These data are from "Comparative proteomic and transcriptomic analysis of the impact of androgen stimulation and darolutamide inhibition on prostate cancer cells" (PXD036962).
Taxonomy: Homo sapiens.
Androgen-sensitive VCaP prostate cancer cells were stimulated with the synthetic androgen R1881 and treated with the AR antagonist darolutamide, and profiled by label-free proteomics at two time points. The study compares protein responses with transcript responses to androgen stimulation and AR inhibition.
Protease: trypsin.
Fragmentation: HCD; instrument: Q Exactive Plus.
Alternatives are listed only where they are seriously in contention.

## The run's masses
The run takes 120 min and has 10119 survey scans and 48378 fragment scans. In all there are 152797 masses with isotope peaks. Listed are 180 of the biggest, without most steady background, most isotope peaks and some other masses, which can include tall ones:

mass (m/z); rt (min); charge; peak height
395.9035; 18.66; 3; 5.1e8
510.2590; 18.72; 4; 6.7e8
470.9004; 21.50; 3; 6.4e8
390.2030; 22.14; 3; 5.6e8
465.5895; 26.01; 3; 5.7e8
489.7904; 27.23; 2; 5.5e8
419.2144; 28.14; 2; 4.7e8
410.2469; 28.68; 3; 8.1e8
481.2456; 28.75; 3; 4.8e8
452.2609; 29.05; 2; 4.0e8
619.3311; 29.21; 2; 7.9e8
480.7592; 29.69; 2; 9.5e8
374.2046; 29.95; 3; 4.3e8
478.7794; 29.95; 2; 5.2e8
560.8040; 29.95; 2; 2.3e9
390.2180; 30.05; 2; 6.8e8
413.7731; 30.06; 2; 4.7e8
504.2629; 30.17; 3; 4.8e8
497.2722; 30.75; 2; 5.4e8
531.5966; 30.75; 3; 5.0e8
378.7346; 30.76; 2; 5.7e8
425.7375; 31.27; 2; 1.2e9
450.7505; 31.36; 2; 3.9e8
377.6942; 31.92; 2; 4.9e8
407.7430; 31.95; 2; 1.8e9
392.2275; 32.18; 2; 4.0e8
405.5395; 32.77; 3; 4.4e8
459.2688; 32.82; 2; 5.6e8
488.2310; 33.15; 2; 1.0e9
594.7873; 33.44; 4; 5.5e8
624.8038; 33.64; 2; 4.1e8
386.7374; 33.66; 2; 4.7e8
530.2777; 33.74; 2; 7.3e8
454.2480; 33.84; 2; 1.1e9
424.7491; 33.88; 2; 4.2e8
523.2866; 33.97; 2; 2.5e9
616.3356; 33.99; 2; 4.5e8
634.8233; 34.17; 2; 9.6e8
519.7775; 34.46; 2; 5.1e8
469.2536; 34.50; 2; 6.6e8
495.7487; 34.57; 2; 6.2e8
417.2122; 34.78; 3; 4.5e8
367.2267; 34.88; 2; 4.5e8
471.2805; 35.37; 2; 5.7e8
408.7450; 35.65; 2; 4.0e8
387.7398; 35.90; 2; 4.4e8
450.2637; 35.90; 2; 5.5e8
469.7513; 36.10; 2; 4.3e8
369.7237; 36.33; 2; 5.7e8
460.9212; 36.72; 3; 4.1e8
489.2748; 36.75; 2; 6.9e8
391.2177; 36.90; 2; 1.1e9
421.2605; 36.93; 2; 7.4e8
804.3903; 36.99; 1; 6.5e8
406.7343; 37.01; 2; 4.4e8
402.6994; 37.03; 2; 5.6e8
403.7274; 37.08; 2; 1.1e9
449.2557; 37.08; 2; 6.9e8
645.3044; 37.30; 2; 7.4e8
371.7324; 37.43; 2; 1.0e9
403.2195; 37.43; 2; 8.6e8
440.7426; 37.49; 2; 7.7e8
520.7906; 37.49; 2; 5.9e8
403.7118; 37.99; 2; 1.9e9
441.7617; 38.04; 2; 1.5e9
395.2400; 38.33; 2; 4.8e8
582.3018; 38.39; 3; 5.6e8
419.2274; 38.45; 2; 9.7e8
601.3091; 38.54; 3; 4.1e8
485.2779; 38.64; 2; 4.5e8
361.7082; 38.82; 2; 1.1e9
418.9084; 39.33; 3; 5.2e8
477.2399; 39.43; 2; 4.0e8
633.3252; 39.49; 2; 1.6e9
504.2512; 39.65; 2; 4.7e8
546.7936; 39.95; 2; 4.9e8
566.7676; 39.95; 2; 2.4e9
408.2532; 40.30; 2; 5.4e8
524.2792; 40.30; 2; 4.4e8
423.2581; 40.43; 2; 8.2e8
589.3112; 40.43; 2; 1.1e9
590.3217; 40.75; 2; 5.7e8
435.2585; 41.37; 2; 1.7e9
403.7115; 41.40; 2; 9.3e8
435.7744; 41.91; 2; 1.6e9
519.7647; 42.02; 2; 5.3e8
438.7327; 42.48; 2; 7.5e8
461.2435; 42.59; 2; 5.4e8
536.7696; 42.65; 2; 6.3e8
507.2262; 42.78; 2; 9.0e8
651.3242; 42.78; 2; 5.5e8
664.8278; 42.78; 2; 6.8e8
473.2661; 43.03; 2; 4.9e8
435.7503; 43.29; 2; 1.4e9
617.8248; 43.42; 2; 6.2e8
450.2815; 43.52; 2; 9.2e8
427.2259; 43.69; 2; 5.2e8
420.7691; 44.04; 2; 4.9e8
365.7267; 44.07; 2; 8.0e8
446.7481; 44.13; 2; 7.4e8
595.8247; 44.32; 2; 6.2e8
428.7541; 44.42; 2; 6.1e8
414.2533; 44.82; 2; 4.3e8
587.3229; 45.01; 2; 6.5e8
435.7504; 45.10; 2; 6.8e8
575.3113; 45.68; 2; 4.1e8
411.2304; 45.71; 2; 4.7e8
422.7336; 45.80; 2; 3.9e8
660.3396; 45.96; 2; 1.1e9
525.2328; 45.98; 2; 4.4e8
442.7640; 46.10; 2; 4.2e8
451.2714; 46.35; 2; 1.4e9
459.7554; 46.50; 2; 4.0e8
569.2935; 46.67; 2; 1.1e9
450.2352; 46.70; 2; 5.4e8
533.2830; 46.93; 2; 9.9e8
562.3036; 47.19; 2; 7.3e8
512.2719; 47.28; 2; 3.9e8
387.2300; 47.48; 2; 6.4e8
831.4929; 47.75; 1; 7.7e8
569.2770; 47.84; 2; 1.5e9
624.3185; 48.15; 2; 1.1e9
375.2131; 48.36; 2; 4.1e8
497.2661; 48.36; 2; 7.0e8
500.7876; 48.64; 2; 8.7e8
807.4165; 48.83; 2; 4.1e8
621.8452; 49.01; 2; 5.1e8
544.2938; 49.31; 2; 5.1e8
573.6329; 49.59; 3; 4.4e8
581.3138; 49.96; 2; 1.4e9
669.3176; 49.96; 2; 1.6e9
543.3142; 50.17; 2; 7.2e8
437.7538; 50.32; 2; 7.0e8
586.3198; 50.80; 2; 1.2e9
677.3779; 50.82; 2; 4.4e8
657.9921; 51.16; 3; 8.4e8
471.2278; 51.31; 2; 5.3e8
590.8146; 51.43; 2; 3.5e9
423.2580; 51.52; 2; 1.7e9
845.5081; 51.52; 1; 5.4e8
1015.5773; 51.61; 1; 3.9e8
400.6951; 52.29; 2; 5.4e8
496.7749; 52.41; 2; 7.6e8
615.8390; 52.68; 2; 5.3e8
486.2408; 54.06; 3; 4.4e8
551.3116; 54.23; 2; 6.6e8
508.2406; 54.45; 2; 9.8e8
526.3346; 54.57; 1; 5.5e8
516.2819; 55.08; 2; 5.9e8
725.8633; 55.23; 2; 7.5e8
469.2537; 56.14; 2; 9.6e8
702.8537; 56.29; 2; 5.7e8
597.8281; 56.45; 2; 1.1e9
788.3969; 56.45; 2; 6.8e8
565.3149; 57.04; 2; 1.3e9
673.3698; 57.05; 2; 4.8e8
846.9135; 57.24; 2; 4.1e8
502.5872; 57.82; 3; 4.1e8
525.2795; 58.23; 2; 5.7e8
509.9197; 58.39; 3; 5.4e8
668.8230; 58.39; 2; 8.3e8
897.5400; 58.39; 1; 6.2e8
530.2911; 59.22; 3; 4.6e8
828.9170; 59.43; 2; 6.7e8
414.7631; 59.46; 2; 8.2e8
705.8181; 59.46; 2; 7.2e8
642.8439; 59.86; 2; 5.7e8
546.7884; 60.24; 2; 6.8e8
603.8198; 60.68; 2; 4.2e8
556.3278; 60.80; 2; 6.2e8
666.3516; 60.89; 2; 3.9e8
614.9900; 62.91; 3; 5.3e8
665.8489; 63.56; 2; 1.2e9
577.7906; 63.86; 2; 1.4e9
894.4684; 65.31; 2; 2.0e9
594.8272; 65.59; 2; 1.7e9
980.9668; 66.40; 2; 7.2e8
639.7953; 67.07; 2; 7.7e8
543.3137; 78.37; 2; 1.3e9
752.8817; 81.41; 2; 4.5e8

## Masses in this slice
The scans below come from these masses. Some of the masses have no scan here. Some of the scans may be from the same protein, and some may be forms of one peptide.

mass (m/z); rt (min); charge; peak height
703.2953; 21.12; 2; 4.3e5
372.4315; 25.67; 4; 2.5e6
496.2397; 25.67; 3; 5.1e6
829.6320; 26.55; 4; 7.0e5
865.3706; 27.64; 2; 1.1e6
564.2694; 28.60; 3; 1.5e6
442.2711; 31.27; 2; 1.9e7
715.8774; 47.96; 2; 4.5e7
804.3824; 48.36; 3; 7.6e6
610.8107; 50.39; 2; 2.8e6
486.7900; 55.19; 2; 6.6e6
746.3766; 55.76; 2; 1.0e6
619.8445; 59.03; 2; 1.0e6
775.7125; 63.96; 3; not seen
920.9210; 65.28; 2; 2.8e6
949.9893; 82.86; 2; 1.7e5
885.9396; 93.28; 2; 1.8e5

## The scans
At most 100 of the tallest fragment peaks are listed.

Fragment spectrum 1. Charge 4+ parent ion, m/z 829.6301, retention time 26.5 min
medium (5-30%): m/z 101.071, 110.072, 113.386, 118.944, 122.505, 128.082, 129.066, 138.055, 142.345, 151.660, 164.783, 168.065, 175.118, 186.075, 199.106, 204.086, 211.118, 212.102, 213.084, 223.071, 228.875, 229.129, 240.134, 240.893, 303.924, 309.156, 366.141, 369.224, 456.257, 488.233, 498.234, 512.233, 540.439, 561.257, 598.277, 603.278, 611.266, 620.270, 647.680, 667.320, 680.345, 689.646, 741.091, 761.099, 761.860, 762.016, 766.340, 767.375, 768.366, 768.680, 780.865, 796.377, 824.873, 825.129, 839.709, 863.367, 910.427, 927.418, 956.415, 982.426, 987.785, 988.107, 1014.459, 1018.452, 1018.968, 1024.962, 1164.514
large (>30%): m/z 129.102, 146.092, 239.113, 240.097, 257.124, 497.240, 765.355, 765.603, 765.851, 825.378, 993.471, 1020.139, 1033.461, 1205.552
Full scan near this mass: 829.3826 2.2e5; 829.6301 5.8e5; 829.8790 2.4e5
Peptide: QQPPN[+0.9840]SFSQQHSETQGAEKPDPESSHSPPR
Match confidence: low, 50%
Also possible: QQPPNSFSQQHSETQGAEKPDPESSHSPPR picked at isotope +1 (very low, 30%); QQPPNSFSQQ[+0.9840]HSETQGAEKPDPESSHSPPR (very low, 5%)
Source protein: Ubiquinone biosynthesis protein COQ9, mitochondrial (COQ9, O75208)
Peak assignments, assuming the first:
175.12,y1
369.22,y3
456.26,y4
680.35,y6
767.38,y7
993.47,y9
497.24,y9²⁺
1205.55,y11
603.28,y11²⁺
667.32,y12²⁺
488.23,y13³⁺
910.43,y17²⁺
988.11,y27³⁺
257.12,b2
863.37,b15²⁺
239.11,b2-H2O
240.10,b2-NH3
101.07,a1
229.13,a2
825.13,prec-H2O⁴⁺
129.07,internal GA
213.08,internal PN[+0.9840]
110.07,immonium H
825.38,prec-H2O⁴⁺ 13C

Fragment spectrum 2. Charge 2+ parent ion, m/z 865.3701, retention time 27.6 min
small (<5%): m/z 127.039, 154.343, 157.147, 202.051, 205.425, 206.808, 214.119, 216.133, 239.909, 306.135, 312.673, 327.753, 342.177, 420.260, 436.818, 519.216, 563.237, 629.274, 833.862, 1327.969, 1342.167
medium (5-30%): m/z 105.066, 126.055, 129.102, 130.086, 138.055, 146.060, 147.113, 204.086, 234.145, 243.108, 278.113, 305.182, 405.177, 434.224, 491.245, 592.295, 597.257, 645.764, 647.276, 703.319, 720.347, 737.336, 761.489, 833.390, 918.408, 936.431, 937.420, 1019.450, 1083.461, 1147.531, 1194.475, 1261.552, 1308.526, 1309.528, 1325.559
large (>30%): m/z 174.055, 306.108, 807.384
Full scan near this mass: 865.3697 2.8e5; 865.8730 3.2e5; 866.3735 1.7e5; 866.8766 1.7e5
Peptide: SW[+31.9898]VNQM[+15.9949]ESQTGEASK
Match confidence: high, 90%
Also possible: n/a
Source protein: Ras GTPase-activating-like protein IQGAP1 (IQGAP1, P46940)
Peak assignments:
147.11,y1
234.15,y2
305.18,y3
434.22,y4
491.25,y5
592.30,y6
720.35,y7
807.38,y8
936.43,y9
1083.46,y10
1325.56,y12
306.11,b2
405.18,b3
519.22,b4
647.28,b5
129.10,y1-H2O
130.09,y1-NH3
216.13,y2-H2O
703.32,y7-NH3
918.41,y9-H2O
597.26,y11-H2O²⁺
1308.53,y12-NH3
629.27,b5-H2O
278.11,a2
214.12,internal VN
243.11,internal NQ
342.18,internal VNQ
1309.53,y12-NH3 13C

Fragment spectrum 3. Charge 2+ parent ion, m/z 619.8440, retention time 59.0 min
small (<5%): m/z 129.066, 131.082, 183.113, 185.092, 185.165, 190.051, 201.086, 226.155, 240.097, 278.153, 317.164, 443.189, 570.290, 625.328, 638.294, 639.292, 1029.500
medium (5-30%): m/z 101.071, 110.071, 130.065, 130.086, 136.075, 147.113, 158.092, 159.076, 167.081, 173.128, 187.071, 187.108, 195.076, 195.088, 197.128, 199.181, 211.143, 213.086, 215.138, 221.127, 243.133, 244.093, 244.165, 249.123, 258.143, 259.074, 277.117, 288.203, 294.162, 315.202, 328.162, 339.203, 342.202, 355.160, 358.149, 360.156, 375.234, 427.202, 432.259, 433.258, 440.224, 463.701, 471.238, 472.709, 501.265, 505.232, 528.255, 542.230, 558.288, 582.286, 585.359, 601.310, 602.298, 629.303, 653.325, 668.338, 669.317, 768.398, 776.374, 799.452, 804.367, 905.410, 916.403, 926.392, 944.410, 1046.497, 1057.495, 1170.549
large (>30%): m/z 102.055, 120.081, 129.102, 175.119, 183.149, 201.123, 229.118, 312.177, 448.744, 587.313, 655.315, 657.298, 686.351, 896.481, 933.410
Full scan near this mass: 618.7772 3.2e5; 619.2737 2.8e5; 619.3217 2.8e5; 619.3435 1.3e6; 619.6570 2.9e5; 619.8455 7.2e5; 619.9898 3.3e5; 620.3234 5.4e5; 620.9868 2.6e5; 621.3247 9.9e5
Peptide: DLIPLQGGEAPK picked at isotope +1
Match confidence: very high, 99%
Also possible: n/a
Source protein: Solute carrier family 2, facilitated glucose transporter member 10 (SLC2A10, O95528)
Peak assignments:
147.11,y1
244.17,y2
315.20,y3
501.27,y5
558.29,y6
686.35,y7
896.48,y9
448.74,y9²⁺
229.12,b2
342.20,b3
129.10,y1-H2O
130.09,y1-NH3
226.16,y2-H2O
668.34,y7-H2O
669.32,y7-NH3
201.12,a2
244.09,internal GGE
339.20,internal PLQ
355.16,internal GEAP
582.29,internal PLQGGE
101.07,immonium Q
102.06,immonium E

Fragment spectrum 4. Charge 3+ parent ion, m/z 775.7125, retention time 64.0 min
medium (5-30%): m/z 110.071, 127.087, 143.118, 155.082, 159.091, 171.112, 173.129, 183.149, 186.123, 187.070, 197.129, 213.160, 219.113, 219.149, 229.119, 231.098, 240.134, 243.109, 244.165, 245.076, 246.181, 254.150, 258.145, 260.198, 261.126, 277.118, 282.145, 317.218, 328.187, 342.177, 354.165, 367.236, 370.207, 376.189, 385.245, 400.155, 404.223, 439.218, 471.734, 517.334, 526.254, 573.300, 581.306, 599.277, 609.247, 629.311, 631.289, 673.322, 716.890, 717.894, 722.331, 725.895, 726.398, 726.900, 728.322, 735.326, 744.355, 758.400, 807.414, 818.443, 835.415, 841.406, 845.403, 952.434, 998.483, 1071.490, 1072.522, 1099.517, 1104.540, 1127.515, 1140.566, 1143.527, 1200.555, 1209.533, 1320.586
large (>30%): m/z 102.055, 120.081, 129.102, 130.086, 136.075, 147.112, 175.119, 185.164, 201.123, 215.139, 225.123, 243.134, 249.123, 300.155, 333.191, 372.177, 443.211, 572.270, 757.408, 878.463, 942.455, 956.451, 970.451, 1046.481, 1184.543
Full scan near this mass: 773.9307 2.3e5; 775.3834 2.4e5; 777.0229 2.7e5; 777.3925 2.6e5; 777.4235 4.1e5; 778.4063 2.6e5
Peptide: ELGLPSGKNDEIEPTAFSYEK picked at isotope +1
Match confidence: very high, 99%
Also possible: n/a
Source protein: 1-phosphatidylinositol 4,5-bisphosphate phosphodiesterase beta-4 (PLCB4, Q15147)
Peak assignments:
147.11,y1
439.22,y3
526.25,y4
673.32,y5
744.36,y6
845.40,y7
942.46,y8
471.73,y8²⁺
1071.49,y9
956.45,y17²⁺
243.13,b2
300.16,b3
129.10,y1-H2O
130.09,y1-NH3
258.15,y2-H2O
225.12,b2-H2O
282.15,b3-H2O
878.46,b9-H2O
102.06,a1
215.14,a2
354.17,internal EIE-H2O
370.21,internal PSGK
372.18,internal EIE
599.28,internal PSGKND
120.08,immonium F
136.08,immonium Y

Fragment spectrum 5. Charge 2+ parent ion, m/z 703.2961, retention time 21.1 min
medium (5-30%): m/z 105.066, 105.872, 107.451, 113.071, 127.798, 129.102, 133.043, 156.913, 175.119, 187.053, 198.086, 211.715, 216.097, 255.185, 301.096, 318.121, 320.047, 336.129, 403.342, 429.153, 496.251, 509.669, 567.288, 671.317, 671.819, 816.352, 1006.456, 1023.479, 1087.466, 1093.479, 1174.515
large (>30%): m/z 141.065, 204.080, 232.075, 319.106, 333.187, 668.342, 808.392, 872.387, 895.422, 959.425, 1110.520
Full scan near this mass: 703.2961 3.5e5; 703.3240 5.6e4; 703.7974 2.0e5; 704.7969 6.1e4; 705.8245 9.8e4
Peptide: C[+57.0215]ASQSGM[+15.9949]TAYGTR
Match confidence: very high, 99%
Also possible: n/a
Source protein: Calponin-2 (CNN2, Q99439)
Peak assignments:
175.12,y1
333.19,y3
496.25,y4
567.29,y5
872.39,y8
959.43,y9
1174.52,y11
232.08,b2
319.11,b3
808.39,y8-CH4SO
895.42,y9-CH4SO
1023.48,y10-CH4SO
1110.52,y11-CH4SO
301.10,b3-H2O
429.15,b4-H2O
133.04,a1
204.08,a2
198.09,internal SQ-H2O
216.10,internal SQ

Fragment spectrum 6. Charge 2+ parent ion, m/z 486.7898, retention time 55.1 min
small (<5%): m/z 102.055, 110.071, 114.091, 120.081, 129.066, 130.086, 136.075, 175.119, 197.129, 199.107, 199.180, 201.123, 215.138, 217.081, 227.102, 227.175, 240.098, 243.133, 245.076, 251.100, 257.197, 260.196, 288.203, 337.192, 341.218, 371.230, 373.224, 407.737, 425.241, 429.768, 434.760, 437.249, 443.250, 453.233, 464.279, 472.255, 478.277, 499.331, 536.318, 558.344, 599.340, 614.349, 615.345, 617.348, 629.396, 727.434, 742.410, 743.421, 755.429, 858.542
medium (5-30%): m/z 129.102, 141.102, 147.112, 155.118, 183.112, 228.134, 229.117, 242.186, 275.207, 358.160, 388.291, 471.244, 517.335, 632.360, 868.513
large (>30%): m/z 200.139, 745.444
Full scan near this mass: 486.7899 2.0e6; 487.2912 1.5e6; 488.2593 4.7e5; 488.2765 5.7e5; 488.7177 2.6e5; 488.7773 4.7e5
Peptide: NILDELKK
Match confidence: moderate, 70%
Also possible: NILDEIKK (very low, 30%)
Leucine and isoleucine cannot be told apart here.
Source protein: ASNSD1 upstream open reading frame protein (ASDURF, L0R819) (or a close relative)
Peak assignments, assuming the first:
147.11,y1
275.21,y2
388.29,y3
517.34,y4
632.36,y5
745.44,y6
373.22,y6²⁺
429.77,y7²⁺
228.13,b2
341.22,b3
129.10,y1-H2O
130.09,y1-NH3
257.20,y2-H2O
614.35,y5-H2O
727.43,y6-H2O
200.14,a2
478.28,prec-NH3²⁺
199.18,internal IL-CO
201.12,internal LD-CO
215.14,internal EL-CO
217.08,internal DE-CO
227.18,internal IL
229.12,internal LD
242.19,internal LK
243.13,internal EL
245.08,internal DE
358.16,internal LDE
371.23,internal ELK
471.24,internal ILDE
102.06,immonium E

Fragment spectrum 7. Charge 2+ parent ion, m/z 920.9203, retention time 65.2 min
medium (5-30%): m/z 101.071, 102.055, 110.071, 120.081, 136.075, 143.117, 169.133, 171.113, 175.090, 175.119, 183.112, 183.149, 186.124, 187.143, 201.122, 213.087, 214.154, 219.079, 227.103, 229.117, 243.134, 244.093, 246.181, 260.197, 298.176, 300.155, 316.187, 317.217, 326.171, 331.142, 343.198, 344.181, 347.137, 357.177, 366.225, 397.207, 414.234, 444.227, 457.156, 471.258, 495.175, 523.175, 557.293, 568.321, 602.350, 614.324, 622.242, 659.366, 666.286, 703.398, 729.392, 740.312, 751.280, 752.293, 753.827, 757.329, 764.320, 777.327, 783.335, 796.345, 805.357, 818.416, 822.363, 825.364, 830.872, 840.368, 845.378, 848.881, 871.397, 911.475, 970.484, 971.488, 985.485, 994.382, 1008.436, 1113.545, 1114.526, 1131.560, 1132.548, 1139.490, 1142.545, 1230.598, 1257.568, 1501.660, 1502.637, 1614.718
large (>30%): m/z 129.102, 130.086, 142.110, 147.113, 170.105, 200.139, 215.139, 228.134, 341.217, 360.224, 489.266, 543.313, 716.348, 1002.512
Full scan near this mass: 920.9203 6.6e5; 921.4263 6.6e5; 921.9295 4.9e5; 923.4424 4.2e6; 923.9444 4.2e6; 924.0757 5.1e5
Peptide: AMQIIEM[+15.9949]YEPDEDLK
Match confidence: low, 50%
Also possible: AM[+15.9949]QIIEMYEPDEDLK (very low, 35%)
The peaks do not settle the modification site.
Source protein: 1-phosphatidylinositol 4,5-bisphosphate phosphodiesterase beta-4 (PLCB4, Q15147)
Peak assignments, assuming the first:
147.11,y1
260.20,y2
716.35,y6
845.38,y7
1008.44,y8
331.14,b3
444.23,b4
129.10,y1-H2O
130.09,y1-NH3
175.09,a2
101.07,immonium Q
102.06,immonium E
136.08,immonium Y
Probable co-eluting peptide: NLIDEDGNNQWPEGLK, charge 2, m/z 921.44; its peaks: b2 228.13, y3 317.22, b3 341.22, y5 543.31, y6 729.39, y8 971.49, y13 1501.66

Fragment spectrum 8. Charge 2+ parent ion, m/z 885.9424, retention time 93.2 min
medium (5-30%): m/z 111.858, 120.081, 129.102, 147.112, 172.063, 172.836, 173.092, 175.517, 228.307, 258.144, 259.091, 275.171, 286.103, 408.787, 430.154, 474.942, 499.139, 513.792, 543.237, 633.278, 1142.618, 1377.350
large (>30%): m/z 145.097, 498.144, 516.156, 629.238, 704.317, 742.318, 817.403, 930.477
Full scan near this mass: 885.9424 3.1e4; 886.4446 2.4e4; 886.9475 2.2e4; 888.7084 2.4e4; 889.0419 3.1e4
Peptide: [+27.9949]-EQDDLLVLLADQDQK
Match confidence: high, 90%
Also possible: n/a
Source protein: General vesicular transport factor p115 (USO1, O60763)
Peak assignments:
147.11,y1
275.17,y2
633.28,y5
704.32,y6
817.40,y7
930.48,y8
286.10,b2
516.16,b4
629.24,b5
742.32,b6
129.10,y1-H2O
258.14,y2-NH3
498.14,b4-H2O
430.15,internal ADQD

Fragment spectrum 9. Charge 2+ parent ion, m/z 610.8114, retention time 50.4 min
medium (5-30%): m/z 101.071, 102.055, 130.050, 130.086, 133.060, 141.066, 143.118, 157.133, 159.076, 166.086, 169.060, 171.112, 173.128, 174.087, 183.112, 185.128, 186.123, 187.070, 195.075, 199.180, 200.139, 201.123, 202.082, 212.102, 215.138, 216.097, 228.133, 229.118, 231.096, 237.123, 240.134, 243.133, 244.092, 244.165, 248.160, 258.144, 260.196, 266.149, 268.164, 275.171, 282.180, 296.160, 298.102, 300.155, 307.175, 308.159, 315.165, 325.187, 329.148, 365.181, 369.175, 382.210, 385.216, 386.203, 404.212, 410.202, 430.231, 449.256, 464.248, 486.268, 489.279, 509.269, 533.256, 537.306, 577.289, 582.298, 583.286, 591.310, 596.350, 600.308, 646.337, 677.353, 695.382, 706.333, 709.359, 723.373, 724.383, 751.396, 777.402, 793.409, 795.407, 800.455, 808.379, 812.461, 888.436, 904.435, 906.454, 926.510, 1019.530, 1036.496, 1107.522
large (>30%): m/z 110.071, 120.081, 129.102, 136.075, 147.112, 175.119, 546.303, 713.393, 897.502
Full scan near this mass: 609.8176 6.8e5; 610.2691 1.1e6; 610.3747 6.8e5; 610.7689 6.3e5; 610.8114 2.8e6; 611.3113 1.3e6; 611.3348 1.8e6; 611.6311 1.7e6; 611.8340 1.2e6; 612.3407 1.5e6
Peptide: LADQFLEEQK
Match confidence: very high, 99%
Also possible: n/a
Source protein: Protein GOLM2 (GOLM2, Q6P4E1)
Peak assignments:
147.11,y1
275.17,y2
404.21,y3
533.26,y4
646.34,y5
793.41,y6
1036.50,y8
1107.52,y9
185.13,b2
300.16,b3
129.10,y1-H2O
130.09,y1-NH3
258.14,y2-NH3
386.20,y3-H2O
904.44,y7-NH3
410.20,b4-H2O
157.13,a2
101.07,immonium Q
102.06,immonium E
120.08,immonium F

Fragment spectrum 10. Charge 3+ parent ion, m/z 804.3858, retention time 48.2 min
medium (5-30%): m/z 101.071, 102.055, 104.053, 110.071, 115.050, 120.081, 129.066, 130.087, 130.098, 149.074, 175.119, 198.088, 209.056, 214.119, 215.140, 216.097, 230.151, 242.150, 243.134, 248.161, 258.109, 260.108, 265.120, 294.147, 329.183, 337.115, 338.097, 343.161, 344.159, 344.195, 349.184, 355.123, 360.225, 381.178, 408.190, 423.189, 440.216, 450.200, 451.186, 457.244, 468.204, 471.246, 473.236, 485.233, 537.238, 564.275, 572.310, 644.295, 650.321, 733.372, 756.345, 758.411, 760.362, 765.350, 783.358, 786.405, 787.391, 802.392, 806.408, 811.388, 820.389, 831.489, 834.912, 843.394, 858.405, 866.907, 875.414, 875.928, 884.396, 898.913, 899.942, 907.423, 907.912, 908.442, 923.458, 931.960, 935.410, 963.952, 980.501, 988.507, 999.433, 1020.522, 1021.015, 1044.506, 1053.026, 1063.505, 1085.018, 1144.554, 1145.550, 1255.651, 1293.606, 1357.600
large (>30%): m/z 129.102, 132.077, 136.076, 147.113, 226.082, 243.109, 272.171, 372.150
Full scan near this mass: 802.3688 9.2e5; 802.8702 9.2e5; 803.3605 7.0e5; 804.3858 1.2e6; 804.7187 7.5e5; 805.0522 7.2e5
Peptide: NQELLQSQLTEKDSM[+15.9949]IENM[+15.9949]K
Match confidence: very high, 99%
Also possible: n/a
Source protein: General vesicular transport factor p115 (USO1, O60763)
Peak assignments:
147.11,y1
294.15,y2
408.19,y3
537.24,y4
650.32,y5
884.40,y7
1357.60,y11
843.39,y14²⁺
907.42,y15²⁺
963.95,y16²⁺
1020.52,y17²⁺
1085.02,y18²⁺
243.11,b2
372.15,b3
485.23,b4
129.10,y1-H2O
130.09,y1-NH3
230.15,y2-CH4SO
344.20,y3-CH4SO
473.24,y4-CH4SO
820.39,y7-CH4SO
935.41,y8-CH4SO
1063.51,y9-CH4SO
1293.61,y11-CH4SO
811.39,y14-CH4SO²⁺
898.91,y15-NH3²⁺
931.96,y16-CH4SO²⁺
988.51,y17-CH4SO²⁺
1053.03,y18-CH4SO²⁺
226.08,b2-NH3
355.12,b3-NH3
468.20,b4-NH3
923.46,b8-H2O
344.16,a3
457.24,a4
329.18,internal LQS
101.07,immonium Q
102.06,immonium E
104.05,immonium M
1021.02,y17²⁺ 13C

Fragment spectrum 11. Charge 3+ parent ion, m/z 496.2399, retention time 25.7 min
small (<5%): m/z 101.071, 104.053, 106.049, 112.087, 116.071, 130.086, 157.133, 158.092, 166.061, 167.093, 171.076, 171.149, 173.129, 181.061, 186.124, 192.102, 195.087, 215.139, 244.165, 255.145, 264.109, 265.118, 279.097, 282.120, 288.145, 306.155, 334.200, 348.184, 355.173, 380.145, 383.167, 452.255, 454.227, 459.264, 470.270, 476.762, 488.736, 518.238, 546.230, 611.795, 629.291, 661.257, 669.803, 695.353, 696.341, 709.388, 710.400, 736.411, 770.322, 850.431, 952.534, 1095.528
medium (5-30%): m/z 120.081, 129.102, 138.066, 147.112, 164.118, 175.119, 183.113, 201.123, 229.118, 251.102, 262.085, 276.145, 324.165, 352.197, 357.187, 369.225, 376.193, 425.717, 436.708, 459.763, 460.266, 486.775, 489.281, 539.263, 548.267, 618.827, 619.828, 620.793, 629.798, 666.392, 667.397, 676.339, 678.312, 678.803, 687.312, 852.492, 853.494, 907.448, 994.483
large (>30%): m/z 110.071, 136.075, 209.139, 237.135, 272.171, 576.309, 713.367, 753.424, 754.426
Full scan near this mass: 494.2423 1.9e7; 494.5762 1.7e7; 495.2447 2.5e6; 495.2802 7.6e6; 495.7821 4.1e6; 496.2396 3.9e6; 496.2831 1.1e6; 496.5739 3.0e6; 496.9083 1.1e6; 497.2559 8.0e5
Peptide: LDYTSGHHSISNR
Match confidence: very high, 99%
Also possible: n/a
Source protein: Arylsulfatase K (ARSK, Q6UWY0)
Peak assignments:
175.12,y1
376.19,y3
489.28,y4
576.31,y5
713.37,y6
357.19,y6²⁺
850.43,y7
425.72,y7²⁺
907.45,y8
454.23,y8²⁺
994.48,y9
1095.53,y10
548.27,y10²⁺
629.80,y11²⁺
687.31,y12²⁺
229.12,b2
158.09,y1-NH3
695.35,y6-H2O
696.34,y6-NH3
348.18,y6-H2O²⁺
488.74,y9-H2O²⁺
539.26,y10-H2O²⁺
620.79,y11-H2O²⁺
678.31,y12-H2O²⁺
678.80,y12-NH3²⁺
201.12,a2
264.11,internal SGH-H2O
282.12,internal SGH
380.15,internal DYT
383.17,internal TSGH
110.07,immonium H
112.09,immonium R-NH3
136.08,immonium Y
Probable co-eluting peptide: HVSPVTPPR, charge 2, m/z 495.28; its peaks: b2 237.14, y2 272.17, b3 324.17, y3 369.23, y4 470.27, y6 666.39, y7 753.42, y8 852.49

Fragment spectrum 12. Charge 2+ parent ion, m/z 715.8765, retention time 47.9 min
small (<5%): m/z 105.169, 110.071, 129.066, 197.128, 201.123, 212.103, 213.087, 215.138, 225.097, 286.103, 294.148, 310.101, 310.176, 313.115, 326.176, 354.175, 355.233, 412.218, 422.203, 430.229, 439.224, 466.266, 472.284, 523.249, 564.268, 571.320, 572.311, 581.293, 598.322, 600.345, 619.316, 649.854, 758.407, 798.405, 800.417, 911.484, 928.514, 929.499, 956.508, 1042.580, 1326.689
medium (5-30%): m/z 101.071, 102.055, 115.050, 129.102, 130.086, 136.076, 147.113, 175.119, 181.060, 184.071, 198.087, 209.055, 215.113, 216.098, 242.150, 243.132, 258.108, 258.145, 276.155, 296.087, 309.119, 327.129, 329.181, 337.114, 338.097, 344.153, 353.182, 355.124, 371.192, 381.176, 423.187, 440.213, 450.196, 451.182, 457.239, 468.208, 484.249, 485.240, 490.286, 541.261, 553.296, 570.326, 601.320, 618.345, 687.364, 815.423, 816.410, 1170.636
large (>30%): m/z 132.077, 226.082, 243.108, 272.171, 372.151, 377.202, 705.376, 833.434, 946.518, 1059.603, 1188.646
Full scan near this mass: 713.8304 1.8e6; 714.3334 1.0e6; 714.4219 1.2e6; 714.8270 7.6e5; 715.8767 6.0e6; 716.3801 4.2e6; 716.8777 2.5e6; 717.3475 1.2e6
Relative to scan 10, this peptide measures about 980.40 Da lighter. The peaks in common include scan 10's b2, b3, b4 and y1. Moved by the same mass: scan 10's y11 to 377.20 (y3 here).
Peptide: NQELLQSQLTEK
Match confidence: very high, 99%
Also possible: n/a
Source protein: General vesicular transport factor p115 (USO1, O60763)
Peak assignments:
147.11,y1
276.16,y2
377.20,y3
490.29,y4
618.35,y5
705.38,y6
833.43,y7
946.52,y8
1059.60,y9
1188.65,y10
243.11,b2
372.15,b3
485.24,b4
598.32,b5
129.10,y1-H2O
130.09,y1-NH3
258.15,y2-H2O
601.32,y5-NH3
687.36,y6-H2O
815.42,y7-H2O
816.41,y7-NH3
928.51,y8-H2O
929.50,y8-NH3
1042.58,y9-NH3
1170.64,y10-H2O
649.85,y11-H2O²⁺
225.10,b2-H2O
226.08,b2-NH3
355.12,b3-NH3
468.21,b4-NH3
581.29,b5-NH3
215.11,a2
344.15,a3
457.24,a4
570.33,a5
197.13,internal LT-H2O
198.09,internal QS-H2O
215.14,internal LT
216.10,internal QS
242.15,internal LQ
243.13,internal EL
258.11,internal QE
329.18,internal LQS
353.18,internal QEL-H2O
355.23,internal LLQ
371.19,internal QEL
430.23,internal SQLT
101.07,immonium Q
102.06,immonium E

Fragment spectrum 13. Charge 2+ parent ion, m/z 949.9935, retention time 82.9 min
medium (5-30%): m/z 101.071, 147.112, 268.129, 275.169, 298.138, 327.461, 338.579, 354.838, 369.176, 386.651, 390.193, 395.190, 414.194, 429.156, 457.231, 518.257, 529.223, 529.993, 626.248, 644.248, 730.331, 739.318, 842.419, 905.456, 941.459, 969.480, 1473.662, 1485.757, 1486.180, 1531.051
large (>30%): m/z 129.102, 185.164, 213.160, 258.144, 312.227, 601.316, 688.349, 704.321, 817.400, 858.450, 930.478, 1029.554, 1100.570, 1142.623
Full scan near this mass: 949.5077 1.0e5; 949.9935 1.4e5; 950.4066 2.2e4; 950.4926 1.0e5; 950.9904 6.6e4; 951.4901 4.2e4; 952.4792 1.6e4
Peptide: [+27.9949]-KEQDDLLVLLADQDQK
Match confidence: low, 45%
Also possible: K[+27.9949]EQDDLLVLLADQDQK (low, 45%)
The peaks do not settle the modification site.
Source protein: General vesicular transport factor p115 (USO1, O60763)
Peak assignments, assuming the first:
147.11,y1
275.17,y2
390.19,y3
518.26,y4
704.32,y6
817.40,y7
930.48,y8
1029.55,y9
1142.62,y10
1485.76,y13
414.19,b3
529.22,b4
644.25,b5
969.48,b8
457.23,y8-NH3²⁺
268.13,b2-H2O
626.25,b5-H2O
739.32,b6-H2O
129.10,a1
258.14,a2
941.46,prec-NH3²⁺
185.16,internal LV-CO
213.16,internal LV
101.07,immonium Q

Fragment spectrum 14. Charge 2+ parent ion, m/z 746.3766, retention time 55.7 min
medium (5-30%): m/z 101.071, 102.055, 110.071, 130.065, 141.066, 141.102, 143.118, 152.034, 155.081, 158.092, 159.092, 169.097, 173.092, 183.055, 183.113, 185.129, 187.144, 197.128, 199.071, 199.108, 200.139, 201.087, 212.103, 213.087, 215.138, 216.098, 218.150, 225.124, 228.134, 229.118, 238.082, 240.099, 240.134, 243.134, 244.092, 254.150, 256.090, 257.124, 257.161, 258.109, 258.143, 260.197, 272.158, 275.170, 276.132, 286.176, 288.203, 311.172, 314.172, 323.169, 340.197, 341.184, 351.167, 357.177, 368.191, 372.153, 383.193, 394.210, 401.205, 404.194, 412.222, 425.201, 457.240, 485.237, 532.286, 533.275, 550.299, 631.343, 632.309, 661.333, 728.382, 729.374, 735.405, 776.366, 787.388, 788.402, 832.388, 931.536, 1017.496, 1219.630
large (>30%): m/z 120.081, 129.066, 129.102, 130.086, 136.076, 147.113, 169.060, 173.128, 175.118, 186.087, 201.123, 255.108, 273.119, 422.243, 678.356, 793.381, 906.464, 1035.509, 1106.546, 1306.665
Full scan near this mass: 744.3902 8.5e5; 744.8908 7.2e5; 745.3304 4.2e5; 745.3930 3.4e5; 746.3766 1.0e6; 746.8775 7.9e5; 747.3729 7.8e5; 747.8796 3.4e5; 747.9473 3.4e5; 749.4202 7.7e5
Peptide: GQSLAEIDQQFQK
Match confidence: very high, 99%
Also possible: n/a
Source protein: Solute carrier family 2, facilitated glucose transporter member 10 (SLC2A10, O95528)
Peak assignments:
147.11,y1
275.17,y2
422.24,y3
550.30,y4
678.36,y5
793.38,y6
906.46,y7
1035.51,y8
1106.55,y9
1219.63,y10
1306.67,y11
186.09,b2
273.12,b3
457.24,b5
129.10,y1-H2O
130.09,y1-NH3
257.16,y2-H2O
258.14,y2-NH3
532.29,y4-H2O
533.28,y4-NH3
661.33,y5-NH3
1017.50,y8-H2O
169.06,b2-NH3
255.11,b3-H2O
256.09,b3-NH3
368.19,b4-H2O
158.09,a2
173.09,internal AE-CO
173.13,internal SL-CO
183.11,internal SL-H2O
185.13,internal LA
201.09,internal AE
201.12,internal SL
215.14,internal EI-CO
216.10,internal QS
225.12,internal EI-H2O
229.12,internal ID
243.13,internal EI
244.09,internal DQ
254.15,internal SLA-H2O
257.12,internal QQ
272.16,internal SLA
276.13,internal QF
314.17,internal LAE
357.18,internal IDQ
372.15,internal DQQ
401.21,internal SLAE
404.19,internal QQF
485.24,internal IDQQ
101.07,immonium Q
102.06,immonium E
120.08,immonium F

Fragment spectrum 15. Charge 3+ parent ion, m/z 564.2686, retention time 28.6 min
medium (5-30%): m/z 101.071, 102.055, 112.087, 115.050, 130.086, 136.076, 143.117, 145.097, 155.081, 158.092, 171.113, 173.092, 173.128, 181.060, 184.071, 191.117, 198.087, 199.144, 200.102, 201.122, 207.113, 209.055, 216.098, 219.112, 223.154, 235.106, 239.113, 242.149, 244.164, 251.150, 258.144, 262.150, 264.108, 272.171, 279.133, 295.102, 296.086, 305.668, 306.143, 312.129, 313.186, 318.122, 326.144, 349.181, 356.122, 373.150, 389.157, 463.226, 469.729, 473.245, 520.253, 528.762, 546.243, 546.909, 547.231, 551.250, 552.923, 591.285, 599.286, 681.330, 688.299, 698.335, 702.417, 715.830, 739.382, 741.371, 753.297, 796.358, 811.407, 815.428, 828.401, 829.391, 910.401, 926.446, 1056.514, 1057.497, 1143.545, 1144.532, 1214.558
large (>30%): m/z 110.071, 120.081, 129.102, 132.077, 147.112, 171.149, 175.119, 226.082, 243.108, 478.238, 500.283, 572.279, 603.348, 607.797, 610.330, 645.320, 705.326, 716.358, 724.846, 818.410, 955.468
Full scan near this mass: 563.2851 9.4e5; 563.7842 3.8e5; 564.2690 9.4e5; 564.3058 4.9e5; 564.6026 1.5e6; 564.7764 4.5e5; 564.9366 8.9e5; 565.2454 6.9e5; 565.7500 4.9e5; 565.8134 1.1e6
Peptide: NQSFASTHLNQNSSR
Match confidence: very high, 99%
Also possible: n/a
Source protein: Kinesin-like protein KIF20A (KIF20A, O95235)
Peak assignments:
175.12,y1
262.15,y2
349.18,y3
463.23,y4
591.29,y5
705.33,y6
818.41,y7
955.47,y8
478.24,y8²⁺
1056.51,y9
528.76,y9²⁺
1143.55,y10
572.28,y10²⁺
607.80,y11²⁺
681.33,y12²⁺
724.85,y13²⁺
243.11,b2
158.09,y1-NH3
688.30,y6-NH3
469.73,y8-NH3²⁺
520.25,y9-NH3²⁺
599.29,y11-NH3²⁺
226.08,b2-NH3
312.13,b3-H2O
306.14,internal SFA
326.14,internal STH
101.07,immonium Q
110.07,immonium H
112.09,immonium R-NH3
120.08,immonium F

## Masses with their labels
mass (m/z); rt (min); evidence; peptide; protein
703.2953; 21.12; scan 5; C[+57.0215]ASQSGM[+15.9949]TAYGTR; CNN2
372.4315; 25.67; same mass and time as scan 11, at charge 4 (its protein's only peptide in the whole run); LDYTSGHHSISNR; ARSK (rests on one peptide)
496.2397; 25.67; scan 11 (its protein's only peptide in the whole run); LDYTSGHHSISNR; ARSK (rests on one peptide)
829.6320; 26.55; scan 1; QQPPN[+0.9840]SFSQQHSETQGAEKPDPESSHSPPR (modification uncertain); COQ9
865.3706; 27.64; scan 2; SW[+31.9898]VNQM[+15.9949]ESQTGEASK; IQGAP1
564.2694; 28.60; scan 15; NQSFASTHLNQNSSR; KIF20A
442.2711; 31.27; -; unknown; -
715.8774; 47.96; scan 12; NQELLQSQLTEK; USO1
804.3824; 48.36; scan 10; NQELLQSQLTEKDSM[+15.9949]IENM[+15.9949]K; USO1
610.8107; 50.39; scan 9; LADQFLEEQK; GOLM2
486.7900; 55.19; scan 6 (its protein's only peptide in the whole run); NILDELKK (I or L uncertain); ASDURF (or a close relative) (rests on one peptide)
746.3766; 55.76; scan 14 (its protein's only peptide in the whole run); GQSLAEIDQQFQK; SLC2A10 (rests on one peptide)
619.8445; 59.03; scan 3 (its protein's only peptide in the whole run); DLIPLQGGEAPK picked at isotope +1; SLC2A10 (rests on one peptide)
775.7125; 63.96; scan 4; ELGLPSGKNDEIEPTAFSYEK picked at isotope +1; PLCB4
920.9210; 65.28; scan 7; AMQIIEM[+15.9949]YEPDEDLK (site uncertain); PLCB4
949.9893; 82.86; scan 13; [+27.9949]-KEQDDLLVLLADQDQK (site uncertain); USO1
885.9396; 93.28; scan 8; [+27.9949]-EQDDLLVLLADQDQK; USO1

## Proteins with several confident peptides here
- Scans 3 and 14: 2 peptides of Solute carrier family 2, facilitated glucose transporter member 10 (SLC2A10, O95528). These scans cover residues 197-208 and 502-514 of its 541 residues.
- Scans 4 and 7: 2 peptides of 1-phosphatidylinositol 4,5-bisphosphate phosphodiesterase beta-4 (PLCB4, Q15147). These scans cover residues 188-208 and 268-282 of its 1175 residues.
- Scans 8, 10, 12 and 13: 4 peptides of General vesicular transport factor p115 (USO1, O60763). These scans cover residues 745-764 and 904-919 of its 962 residues.